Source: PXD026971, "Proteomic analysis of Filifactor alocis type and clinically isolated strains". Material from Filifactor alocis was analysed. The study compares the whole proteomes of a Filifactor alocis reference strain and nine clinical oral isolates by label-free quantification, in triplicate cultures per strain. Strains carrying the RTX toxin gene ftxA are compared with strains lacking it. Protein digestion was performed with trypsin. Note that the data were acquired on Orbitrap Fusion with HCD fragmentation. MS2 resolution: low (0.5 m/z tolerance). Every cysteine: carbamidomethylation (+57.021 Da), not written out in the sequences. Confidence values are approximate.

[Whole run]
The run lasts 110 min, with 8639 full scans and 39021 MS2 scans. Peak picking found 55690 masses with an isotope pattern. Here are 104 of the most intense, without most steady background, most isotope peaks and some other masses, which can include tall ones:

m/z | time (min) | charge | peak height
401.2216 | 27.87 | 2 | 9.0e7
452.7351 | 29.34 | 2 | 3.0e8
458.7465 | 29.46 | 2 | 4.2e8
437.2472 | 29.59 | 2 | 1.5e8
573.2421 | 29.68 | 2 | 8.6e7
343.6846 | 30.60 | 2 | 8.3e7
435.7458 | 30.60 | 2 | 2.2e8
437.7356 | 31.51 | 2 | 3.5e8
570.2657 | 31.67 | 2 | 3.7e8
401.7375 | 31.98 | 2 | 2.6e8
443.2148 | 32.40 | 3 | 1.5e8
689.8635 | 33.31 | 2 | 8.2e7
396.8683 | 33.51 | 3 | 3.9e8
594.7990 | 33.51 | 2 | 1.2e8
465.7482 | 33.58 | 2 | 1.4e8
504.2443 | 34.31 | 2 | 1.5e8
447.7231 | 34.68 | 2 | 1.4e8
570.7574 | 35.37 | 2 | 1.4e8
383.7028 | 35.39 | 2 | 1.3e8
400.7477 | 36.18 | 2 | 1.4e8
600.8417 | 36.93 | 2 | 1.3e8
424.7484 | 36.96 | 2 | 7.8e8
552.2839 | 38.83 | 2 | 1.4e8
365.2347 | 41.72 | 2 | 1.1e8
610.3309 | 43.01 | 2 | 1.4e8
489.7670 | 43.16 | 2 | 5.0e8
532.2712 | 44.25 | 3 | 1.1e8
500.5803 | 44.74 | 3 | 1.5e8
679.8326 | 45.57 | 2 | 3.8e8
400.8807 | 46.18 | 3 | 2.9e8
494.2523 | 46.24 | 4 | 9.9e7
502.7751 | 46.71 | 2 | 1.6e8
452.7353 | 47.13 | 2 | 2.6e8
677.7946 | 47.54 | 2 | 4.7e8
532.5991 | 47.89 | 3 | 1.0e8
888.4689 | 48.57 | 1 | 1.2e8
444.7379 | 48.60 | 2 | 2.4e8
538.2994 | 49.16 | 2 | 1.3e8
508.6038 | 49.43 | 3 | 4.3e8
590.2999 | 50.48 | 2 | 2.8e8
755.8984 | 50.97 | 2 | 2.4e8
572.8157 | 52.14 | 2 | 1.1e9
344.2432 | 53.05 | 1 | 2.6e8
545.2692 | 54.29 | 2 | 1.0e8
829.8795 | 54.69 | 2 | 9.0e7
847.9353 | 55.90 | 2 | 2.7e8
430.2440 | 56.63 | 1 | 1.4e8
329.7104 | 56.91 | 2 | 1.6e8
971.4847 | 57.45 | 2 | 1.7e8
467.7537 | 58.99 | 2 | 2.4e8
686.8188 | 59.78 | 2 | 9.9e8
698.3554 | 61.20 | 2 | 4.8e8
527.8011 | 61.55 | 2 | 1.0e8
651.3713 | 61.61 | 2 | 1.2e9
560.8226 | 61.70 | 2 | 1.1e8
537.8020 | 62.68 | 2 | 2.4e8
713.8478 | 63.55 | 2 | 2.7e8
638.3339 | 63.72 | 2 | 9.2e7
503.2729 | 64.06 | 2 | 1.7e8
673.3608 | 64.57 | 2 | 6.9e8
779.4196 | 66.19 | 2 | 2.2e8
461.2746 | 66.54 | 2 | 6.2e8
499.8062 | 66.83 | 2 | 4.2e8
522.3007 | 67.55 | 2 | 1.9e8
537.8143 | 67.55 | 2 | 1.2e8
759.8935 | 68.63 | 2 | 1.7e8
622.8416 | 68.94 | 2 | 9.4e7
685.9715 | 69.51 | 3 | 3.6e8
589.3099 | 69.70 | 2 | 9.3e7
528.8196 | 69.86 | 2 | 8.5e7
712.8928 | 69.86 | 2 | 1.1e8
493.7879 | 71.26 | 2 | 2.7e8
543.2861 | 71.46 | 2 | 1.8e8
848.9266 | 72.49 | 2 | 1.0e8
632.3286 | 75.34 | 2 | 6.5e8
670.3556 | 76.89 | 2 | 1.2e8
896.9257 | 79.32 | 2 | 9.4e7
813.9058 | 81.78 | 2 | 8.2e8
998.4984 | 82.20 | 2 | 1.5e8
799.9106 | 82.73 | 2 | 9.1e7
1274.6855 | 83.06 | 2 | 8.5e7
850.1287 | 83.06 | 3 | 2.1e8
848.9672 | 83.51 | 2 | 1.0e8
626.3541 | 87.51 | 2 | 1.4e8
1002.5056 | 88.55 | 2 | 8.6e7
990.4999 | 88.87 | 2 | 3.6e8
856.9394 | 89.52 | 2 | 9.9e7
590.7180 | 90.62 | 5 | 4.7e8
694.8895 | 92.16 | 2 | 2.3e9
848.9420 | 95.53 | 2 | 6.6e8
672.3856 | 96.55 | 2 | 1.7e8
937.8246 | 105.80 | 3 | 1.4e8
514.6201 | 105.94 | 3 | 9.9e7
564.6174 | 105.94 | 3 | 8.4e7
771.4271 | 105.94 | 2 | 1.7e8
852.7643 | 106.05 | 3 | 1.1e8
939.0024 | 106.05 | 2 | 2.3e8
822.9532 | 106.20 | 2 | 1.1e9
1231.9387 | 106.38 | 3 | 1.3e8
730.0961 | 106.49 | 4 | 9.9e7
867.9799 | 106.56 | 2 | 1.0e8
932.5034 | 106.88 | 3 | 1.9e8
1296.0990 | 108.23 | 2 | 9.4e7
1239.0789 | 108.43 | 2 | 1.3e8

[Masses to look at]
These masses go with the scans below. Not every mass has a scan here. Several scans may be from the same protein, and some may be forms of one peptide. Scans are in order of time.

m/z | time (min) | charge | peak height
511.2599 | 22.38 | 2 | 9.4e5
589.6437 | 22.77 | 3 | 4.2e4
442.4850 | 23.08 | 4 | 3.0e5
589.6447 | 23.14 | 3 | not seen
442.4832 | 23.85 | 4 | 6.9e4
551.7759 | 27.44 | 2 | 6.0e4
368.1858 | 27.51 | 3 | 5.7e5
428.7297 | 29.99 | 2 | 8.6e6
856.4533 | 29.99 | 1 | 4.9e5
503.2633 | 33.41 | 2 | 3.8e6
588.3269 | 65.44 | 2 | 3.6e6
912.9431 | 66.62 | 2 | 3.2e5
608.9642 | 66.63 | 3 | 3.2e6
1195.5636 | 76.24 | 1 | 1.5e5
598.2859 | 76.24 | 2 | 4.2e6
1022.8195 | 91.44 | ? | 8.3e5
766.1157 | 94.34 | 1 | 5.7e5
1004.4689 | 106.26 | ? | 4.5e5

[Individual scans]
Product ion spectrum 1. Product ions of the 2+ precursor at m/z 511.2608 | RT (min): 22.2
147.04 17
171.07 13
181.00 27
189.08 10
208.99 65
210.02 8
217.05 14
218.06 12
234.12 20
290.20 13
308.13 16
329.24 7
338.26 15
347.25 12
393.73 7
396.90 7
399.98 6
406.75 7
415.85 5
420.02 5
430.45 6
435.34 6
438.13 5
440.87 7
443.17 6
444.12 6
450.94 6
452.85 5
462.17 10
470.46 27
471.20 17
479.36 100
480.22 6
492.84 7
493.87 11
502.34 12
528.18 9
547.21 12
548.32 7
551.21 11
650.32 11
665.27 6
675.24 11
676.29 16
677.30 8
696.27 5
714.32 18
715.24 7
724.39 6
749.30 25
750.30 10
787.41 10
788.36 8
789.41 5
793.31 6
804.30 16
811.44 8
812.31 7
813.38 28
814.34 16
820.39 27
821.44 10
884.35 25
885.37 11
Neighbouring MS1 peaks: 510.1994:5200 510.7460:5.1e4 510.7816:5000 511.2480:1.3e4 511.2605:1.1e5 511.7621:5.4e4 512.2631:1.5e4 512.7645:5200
Best candidate: HAVYGM[+15.9949]LSK
Match probability: 99%
Fragment matches: [(147.04, "y1"), (181.00, "a2"), (208.99, "b2"), (217.05, "y2-NH3"), (234.12, "y2"), (290.20, "b3-H2O"), (308.13, "b3"), (338.26, "b6(2+)"), (347.25, "y3"), (471.20, "b4"), (502.34, "precursor-H2O(2+)"), (528.18, "b5"), (551.21, "y5"), (675.24, "b6"), (696.27, "y6-H2O"), (714.32, "y6"), (715.24, "y6 M+1"), (813.38, "y7"), (814.34, "y7 M+1"), (884.35, "y8"), (885.37, "y8 M+1")]

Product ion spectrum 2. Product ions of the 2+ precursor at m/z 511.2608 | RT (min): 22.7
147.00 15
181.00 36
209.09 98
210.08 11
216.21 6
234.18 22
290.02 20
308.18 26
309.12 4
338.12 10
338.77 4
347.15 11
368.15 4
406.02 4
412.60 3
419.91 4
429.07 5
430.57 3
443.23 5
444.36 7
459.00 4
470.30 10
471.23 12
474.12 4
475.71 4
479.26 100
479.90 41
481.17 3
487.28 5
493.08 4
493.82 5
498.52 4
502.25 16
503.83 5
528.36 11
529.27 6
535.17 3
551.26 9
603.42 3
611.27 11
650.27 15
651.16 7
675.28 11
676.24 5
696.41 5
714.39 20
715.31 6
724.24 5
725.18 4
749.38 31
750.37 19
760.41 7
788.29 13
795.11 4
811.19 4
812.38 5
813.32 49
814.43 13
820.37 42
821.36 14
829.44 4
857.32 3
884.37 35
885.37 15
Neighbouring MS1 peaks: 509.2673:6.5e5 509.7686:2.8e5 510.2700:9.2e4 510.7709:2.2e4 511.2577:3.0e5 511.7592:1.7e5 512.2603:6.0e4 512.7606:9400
Same precursor as scan 1 and at about the same time. The peaks in common include scan 1's b6(2+), y1, y2, y3, y5, y6, y7 and y8.
Best candidate: HAVYGM[+15.9949]LSK
Match probability: 99%
Fragment matches: [(147.00, "y1"), (181.00, "a2"), (209.09, "b2"), (216.21, "y2-H2O"), (234.18, "y2"), (290.02, "b3-H2O"), (308.18, "b3"), (338.12, "b6(2+)"), (347.15, "y3"), (471.23, "b4"), (502.25, "precursor-H2O(2+)"), (528.36, "b5"), (551.26, "y5"), (675.28, "b6"), (676.24, "b6 M+1"), (696.41, "y6-H2O"), (714.39, "y6"), (715.31, "y6 M+1"), (760.41, "a7"), (788.29, "b7"), (813.32, "y7"), (814.43, "y7 M+1"), (857.32, "b8-H2O"), (884.37, "y8"), (885.37, "y8 M+1")]

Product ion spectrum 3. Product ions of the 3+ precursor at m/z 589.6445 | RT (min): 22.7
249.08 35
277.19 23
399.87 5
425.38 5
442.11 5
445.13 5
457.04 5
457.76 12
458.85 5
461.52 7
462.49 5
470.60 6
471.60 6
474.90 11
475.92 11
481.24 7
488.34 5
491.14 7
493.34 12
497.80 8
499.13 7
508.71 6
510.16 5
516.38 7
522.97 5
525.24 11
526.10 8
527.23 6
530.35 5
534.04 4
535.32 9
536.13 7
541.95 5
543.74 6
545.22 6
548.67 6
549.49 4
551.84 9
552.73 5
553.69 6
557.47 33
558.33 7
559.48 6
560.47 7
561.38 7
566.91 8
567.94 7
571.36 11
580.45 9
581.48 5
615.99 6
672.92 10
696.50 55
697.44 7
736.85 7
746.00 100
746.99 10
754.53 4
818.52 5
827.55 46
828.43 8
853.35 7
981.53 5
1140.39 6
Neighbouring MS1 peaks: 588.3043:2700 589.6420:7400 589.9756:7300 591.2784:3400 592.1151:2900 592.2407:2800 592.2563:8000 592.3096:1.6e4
Best candidate: IYVGSEHKHEAQQLK
Match probability: 99%
Fragment matches: [(249.08, "a2"), (277.19, "b2"), (457.76, "b8(2+)"), (516.38, "y4"), (696.50, "y12(2+)"), (746.00, "y13(2+)"), (754.53, "b13(2+)"), (827.55, "y14(2+)"), (853.35, "y7"), (981.53, "y8")]

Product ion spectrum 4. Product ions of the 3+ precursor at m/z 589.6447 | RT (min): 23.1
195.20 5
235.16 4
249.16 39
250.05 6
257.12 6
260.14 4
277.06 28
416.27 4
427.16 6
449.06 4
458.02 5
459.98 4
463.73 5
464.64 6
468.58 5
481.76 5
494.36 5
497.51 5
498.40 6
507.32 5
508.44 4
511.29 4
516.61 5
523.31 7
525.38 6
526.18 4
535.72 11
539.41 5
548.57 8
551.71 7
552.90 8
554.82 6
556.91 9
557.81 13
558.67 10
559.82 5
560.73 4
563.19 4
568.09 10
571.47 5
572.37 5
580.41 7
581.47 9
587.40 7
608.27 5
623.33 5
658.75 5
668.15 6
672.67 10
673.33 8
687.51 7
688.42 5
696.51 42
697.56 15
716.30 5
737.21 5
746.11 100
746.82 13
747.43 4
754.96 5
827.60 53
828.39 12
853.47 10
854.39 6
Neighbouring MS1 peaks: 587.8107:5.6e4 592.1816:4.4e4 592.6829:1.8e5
The same precursor as scan 3 and at about the same time. Shared peaks include scan 3's b2, y7, y12(2+), y13(2+) and y14(2+).
Best candidate: IYVGSEHKHEAQQLK
Match probability: 99%
Fragment matches: [(249.16, "a2"), (260.14, "y2"), (277.06, "b2"), (587.40, "y5"), (696.51, "y12(2+)"), (716.30, "y6"), (746.11, "y13(2+)"), (827.60, "y14(2+)"), (853.47, "y7"), (854.39, "y7 M+1")]

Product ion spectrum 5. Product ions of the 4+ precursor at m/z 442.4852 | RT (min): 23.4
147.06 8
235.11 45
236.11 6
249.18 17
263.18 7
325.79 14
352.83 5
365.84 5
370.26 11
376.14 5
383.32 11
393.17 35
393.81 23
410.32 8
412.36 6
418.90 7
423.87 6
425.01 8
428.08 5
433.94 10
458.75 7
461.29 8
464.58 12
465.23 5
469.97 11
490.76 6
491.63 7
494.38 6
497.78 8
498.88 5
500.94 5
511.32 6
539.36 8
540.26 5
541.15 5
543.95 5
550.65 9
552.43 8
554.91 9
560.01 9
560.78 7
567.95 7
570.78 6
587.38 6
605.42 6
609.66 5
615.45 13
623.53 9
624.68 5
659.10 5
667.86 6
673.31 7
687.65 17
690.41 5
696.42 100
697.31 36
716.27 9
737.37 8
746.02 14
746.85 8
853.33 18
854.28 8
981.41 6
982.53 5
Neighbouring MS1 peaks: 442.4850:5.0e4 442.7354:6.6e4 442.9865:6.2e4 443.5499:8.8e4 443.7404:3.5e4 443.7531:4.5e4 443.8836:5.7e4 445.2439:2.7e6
The same neutral mass as scan 3, at another charge. Shared peaks include that scan's y7, y8 and y12(2+).
Best candidate: IYVGSEHKHEAQQLK
Match probability: 99%
Fragment matches: [(147.06, "y1"), (249.18, "a2"), (370.26, "y3-H2O"), (376.14, "b3"), (393.81, "b7(2+)"), (464.58, "y12(3+)"), (560.01, "y9(2+)"), (587.38, "y5"), (615.45, "y10-H2O(2+)"), (667.86, "y11(2+)"), (690.41, "b12(2+)"), (696.42, "y12(2+)"), (716.27, "y6"), (853.33, "y7"), (854.28, "y7 M+1"), (981.41, "y8"), (982.53, "y8 M+1")]

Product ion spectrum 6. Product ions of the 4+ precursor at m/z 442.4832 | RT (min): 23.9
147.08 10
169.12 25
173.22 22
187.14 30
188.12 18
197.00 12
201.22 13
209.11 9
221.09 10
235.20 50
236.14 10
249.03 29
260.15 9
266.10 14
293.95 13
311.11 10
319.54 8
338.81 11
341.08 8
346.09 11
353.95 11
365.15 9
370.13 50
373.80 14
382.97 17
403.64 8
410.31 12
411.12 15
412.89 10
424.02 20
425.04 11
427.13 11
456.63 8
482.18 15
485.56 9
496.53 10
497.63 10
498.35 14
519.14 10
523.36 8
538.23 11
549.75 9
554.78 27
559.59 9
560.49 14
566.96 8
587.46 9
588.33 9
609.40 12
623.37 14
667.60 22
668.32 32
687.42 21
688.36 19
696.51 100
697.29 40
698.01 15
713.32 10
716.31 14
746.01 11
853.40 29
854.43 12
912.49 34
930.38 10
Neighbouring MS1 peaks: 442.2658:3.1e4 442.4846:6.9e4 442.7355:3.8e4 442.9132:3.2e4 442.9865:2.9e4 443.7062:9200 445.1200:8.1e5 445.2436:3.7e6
The same precursor as scan 5 and at about the same time. The peaks in common include scan 5's y1, y5, y6, y7, y11(2+) and y12(2+).
Best candidate: IYVGSEHKHEAQQLK
Match probability: 90%
Fragment matches: [(147.08, "y1"), (260.15, "y2"), (370.13, "y3-H2O"), (427.13, "y7(2+)"), (498.35, "y4-H2O"), (587.46, "y5"), (668.32, "y11(2+)"), (696.51, "y12(2+)"), (716.31, "y6"), (853.40, "y7"), (854.43, "y7 M+1")]

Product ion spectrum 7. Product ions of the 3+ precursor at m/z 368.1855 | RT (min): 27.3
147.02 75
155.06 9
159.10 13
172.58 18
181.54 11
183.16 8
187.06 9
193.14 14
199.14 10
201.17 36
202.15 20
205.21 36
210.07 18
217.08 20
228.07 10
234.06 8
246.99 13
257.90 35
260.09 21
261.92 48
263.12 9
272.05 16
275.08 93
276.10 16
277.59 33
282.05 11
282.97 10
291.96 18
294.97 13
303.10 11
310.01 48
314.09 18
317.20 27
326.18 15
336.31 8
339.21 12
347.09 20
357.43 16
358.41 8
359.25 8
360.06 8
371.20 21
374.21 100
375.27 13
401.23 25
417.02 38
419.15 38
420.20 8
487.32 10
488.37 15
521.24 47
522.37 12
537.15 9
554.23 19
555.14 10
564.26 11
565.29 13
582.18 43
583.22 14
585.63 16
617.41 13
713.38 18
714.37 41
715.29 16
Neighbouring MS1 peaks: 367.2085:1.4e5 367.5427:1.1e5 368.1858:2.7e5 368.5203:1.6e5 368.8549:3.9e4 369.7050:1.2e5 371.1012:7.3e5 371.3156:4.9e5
Best candidate: HHSGYFGGLK
Match probability: 99%
Fragment matches: [(147.02, "y1"), (181.54, "b3(2+)"), (210.07, "b4(2+)"), (260.09, "y2"), (275.08, "b2"), (317.20, "y3"), (371.20, "y7(2+)"), (374.21, "y4"), (375.27, "y4 M+1"), (419.15, "b4"), (420.20, "b4 M+1"), (521.24, "y5"), (522.37, "y5 M+1"), (582.18, "b5"), (583.22, "b5 M+1")]

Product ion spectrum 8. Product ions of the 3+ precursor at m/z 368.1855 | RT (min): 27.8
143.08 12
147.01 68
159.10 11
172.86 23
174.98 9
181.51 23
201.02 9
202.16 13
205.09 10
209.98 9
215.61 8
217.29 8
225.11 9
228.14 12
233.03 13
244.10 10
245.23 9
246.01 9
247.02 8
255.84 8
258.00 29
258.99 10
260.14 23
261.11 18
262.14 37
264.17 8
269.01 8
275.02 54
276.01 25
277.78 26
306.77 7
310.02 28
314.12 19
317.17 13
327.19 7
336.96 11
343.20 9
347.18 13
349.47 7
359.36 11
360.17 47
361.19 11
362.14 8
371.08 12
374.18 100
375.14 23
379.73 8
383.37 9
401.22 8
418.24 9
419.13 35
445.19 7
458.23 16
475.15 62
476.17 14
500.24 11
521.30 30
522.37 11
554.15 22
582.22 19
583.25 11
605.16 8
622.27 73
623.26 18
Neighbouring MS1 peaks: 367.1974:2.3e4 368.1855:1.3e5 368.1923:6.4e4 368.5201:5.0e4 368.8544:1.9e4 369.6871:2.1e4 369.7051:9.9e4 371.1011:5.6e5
Same precursor as scan 7 and at about the same time. Recurring here: that scan's b4, b5, y1, y2, y3, y4, y5 and y7(2+).
Best candidate: HHSGYFGGLK
Match probability: 99%
Fragment matches: [(147.01, "y1"), (181.51, "b3(2+)"), (260.14, "y2"), (275.02, "b2"), (317.17, "y3"), (371.08, "y7(2+)"), (374.18, "y4"), (375.14, "y4 M+1"), (419.13, "b4"), (521.30, "y5"), (522.37, "y5 M+1"), (582.22, "b5")]

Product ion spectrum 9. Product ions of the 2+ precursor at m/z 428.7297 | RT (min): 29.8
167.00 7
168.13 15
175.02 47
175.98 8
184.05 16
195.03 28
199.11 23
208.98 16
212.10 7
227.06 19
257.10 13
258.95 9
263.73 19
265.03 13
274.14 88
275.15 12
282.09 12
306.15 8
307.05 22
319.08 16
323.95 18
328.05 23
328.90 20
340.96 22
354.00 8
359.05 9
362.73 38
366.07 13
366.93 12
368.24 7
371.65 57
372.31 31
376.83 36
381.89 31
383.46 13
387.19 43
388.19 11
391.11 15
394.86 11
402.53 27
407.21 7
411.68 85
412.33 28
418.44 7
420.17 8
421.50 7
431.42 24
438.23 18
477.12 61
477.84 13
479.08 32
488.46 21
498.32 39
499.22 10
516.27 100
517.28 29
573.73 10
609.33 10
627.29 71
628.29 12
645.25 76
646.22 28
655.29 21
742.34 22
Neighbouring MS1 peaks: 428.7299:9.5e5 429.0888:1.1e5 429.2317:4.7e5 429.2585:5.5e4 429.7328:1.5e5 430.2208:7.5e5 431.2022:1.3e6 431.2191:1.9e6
Best candidate: NPEEIVR
Match probability: 99%
Fragment matches: [(175.02, "y1"), (184.05, "a2"), (195.03, "b2-NH3"), (212.10, "b2"), (257.10, "y2-NH3"), (274.14, "y2"), (340.96, "b3"), (371.65, "y6(2+)"), (387.19, "y3"), (388.19, "y3 M+1"), (516.27, "y4"), (517.28, "y4 M+1"), (645.25, "y5"), (646.22, "y5 M+1"), (742.34, "y6")]

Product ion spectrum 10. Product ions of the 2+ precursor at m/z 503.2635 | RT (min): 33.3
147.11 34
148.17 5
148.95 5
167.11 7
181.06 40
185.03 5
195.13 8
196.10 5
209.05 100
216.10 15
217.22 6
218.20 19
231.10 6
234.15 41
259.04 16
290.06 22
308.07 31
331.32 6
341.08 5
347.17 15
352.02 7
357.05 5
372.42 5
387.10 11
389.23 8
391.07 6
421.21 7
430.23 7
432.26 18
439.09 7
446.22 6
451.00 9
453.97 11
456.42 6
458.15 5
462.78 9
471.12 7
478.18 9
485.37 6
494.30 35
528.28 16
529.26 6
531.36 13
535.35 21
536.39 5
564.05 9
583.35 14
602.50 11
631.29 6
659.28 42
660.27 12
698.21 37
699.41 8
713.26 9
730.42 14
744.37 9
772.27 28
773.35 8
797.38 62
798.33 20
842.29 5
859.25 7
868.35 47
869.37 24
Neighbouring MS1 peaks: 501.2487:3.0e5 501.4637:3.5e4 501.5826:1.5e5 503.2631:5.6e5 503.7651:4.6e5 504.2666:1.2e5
Against scan 1, the neutral mass is about 15.99 Da lighter. The peaks in common include that scan's b2, b3, b4, b5, y1, y2 and y3. Shifted by that mass: scan 1's b6 to 659.28, y5 to 535.35, y6 to 698.21, y7 to 797.38, y8 to 868.35.
Best candidate: HAVYGMLSK
Match probability: 99%
Fragment matches: [(147.11, "y1"), (181.06, "a2"), (209.05, "b2"), (216.10, "y2-H2O"), (234.15, "y2"), (290.06, "b3-H2O"), (308.07, "b3"), (347.17, "y3"), (471.12, "b4"), (478.18, "y4"), (494.30, "precursor-H2O(2+)"), (528.28, "b5"), (529.26, "b5 M+1"), (535.35, "y5"), (536.39, "y5 M+1"), (631.29, "a6"), (659.28, "b6"), (660.27, "b6 M+1"), (698.21, "y6"), (699.41, "y6 M+1"), (744.37, "a7"), (772.27, "b7"), (773.35, "b7 M+1"), (797.38, "y7"), (798.33, "y7 M+1"), (859.25, "b8"), (868.35, "y8"), (869.37, "y8 M+1")]

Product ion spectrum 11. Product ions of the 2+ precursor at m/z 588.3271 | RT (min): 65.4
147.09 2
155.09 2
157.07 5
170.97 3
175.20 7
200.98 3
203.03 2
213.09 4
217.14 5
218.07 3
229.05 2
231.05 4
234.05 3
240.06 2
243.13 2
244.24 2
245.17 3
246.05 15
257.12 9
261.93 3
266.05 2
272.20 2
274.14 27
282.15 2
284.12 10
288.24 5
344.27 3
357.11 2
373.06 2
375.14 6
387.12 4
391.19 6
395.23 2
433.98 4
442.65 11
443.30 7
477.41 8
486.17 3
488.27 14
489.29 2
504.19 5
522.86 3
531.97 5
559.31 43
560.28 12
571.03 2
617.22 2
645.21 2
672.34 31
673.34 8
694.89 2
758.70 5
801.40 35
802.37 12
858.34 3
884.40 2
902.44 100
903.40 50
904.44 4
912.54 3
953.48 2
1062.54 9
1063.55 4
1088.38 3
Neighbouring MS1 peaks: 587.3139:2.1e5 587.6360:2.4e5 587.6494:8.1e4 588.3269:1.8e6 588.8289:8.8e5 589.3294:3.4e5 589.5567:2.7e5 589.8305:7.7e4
Best candidate: LCTEIATVLR
Match probability: 99%
Fragment matches: [(157.07, "y1-H2O"), (175.20, "y1"), (246.05, "a2"), (274.14, "b2"), (288.24, "y2"), (357.11, "b3-H2O"), (375.14, "b3"), (387.12, "y3"), (442.65, "y8-H2O(2+)"), (486.17, "b4-H2O"), (488.27, "y4"), (489.29, "y4 M+1"), (504.19, "b4"), (559.31, "y5"), (560.28, "y5 M+1"), (617.22, "b5"), (672.34, "y6"), (673.34, "y6 M+1"), (801.40, "y7"), (802.37, "y7 M+1"), (884.40, "y8-H2O"), (902.44, "y8"), (903.40, "y8 M+1"), (1062.54, "y9"), (1063.55, "y9 M+1")]

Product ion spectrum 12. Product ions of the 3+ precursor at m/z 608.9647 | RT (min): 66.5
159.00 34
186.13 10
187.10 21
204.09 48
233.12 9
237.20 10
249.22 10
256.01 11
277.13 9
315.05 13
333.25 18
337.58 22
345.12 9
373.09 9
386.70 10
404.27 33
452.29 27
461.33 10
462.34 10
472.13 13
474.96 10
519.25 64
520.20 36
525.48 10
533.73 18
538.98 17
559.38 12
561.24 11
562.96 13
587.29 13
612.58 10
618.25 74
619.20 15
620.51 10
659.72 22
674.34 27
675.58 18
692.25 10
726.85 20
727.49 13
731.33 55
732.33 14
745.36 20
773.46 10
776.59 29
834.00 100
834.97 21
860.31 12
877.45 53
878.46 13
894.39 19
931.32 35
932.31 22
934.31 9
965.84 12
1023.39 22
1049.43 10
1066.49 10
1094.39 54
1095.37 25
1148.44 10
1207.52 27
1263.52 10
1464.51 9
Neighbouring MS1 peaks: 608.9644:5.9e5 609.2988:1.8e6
Best candidate: ASDVTRDWYLVDAEGK
Match probability: 99%
Fragment matches: [(186.13, "y2-H2O"), (187.10, "y2-NH3 or b4(2+)"), (204.09, "y2"), (256.01, "b3-H2O"), (333.25, "y3"), (345.12, "a4"), (373.09, "b4"), (404.27, "y4"), (519.25, "y5"), (618.25, "y6"), (619.20, "y6 M+1"), (726.85, "y12(2+)"), (731.33, "y7"), (732.33, "y7 M+1"), (745.36, "b7"), (776.59, "y13(2+)"), (834.00, "y14(2+)"), (877.45, "y15(2+)"), (894.39, "y8"), (931.32, "b8"), (932.31, "b8 M+1"), (1094.39, "b9"), (1095.37, "b9 M+1"), (1207.52, "b10")]

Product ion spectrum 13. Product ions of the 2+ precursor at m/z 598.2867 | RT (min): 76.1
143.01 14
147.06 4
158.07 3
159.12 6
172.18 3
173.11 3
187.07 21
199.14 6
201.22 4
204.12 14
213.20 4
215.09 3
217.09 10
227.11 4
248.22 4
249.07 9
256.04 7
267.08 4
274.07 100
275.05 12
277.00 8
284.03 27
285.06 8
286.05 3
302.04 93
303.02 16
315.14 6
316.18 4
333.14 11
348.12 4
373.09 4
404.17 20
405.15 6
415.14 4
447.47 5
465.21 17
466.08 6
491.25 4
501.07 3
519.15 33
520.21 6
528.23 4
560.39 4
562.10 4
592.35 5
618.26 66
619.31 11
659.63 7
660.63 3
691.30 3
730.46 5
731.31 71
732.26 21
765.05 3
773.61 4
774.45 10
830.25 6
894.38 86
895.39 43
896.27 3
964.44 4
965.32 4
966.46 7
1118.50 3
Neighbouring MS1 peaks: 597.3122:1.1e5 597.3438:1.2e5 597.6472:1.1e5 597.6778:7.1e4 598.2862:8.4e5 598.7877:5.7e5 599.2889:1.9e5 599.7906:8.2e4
Against scan 12, this peptide measures about 629.31 Da lighter. The peaks in common include that scan's y2, y3, y4, y5, y6, y7 and y8. Shifted by that mass: that scan's b8 to 302.04 (b2 here), b9 to 465.21 (b3 here).
Best candidate: DWYLVDAEGK
Match probability: 99%
Fragment matches: [(147.06, "y1"), (159.12, "imm(W)"), (187.07, "y2-NH3"), (204.12, "y2"), (274.07, "a2"), (284.03, "b2-H2O"), (302.04, "b2"), (315.14, "y3-H2O"), (333.14, "y3"), (404.17, "y4"), (405.15, "y4 M+1"), (465.21, "b3"), (466.08, "b3 M+1"), (519.15, "y5"), (520.21, "y5 M+1"), (618.26, "y6"), (619.31, "y6 M+1"), (731.31, "y7"), (732.26, "y7 M+1"), (774.45, "b6-H2O"), (894.38, "y8"), (895.39, "y8 M+1"), (964.44, "a8")]

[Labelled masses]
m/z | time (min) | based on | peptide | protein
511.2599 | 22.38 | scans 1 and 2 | HAVYGM[+15.9949]LSK | rplM
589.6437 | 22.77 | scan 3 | IYVGSEHKHEAQQLK | rplM
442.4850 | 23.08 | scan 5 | IYVGSEHKHEAQQLK | rplM
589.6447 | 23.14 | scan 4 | IYVGSEHKHEAQQLK | rplM
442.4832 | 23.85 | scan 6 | IYVGSEHKHEAQQLK | rplM
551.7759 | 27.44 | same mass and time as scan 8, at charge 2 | HHSGYFGGLK | rplM
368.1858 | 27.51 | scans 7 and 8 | HHSGYFGGLK | rplM
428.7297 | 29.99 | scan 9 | NPEEIVR | rplM
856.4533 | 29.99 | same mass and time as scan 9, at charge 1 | NPEEIVR | rplM
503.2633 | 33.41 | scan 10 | HAVYGMLSK | rplM
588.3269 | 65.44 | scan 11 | LCTEIATVLR | rplM
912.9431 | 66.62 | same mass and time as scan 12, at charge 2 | ASDVTRDWYLVDAEGK | rplM
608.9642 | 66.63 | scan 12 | ASDVTRDWYLVDAEGK | rplM
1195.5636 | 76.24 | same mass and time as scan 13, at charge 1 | DWYLVDAEGK | rplM
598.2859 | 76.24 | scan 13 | DWYLVDAEGK | rplM
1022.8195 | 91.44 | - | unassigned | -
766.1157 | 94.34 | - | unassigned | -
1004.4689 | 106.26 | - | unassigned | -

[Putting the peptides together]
- Scans 1, 2, 3, 4, 5, 6, 7, 8, 9, 10, 11, 12 and 13: 7 peptides of Large ribosomal subunit protein uL13 (rplM, D6GR79). These scans cover residues 8-23, 28-37, 76-85, 96-111 and 124-138 of its 142 residues.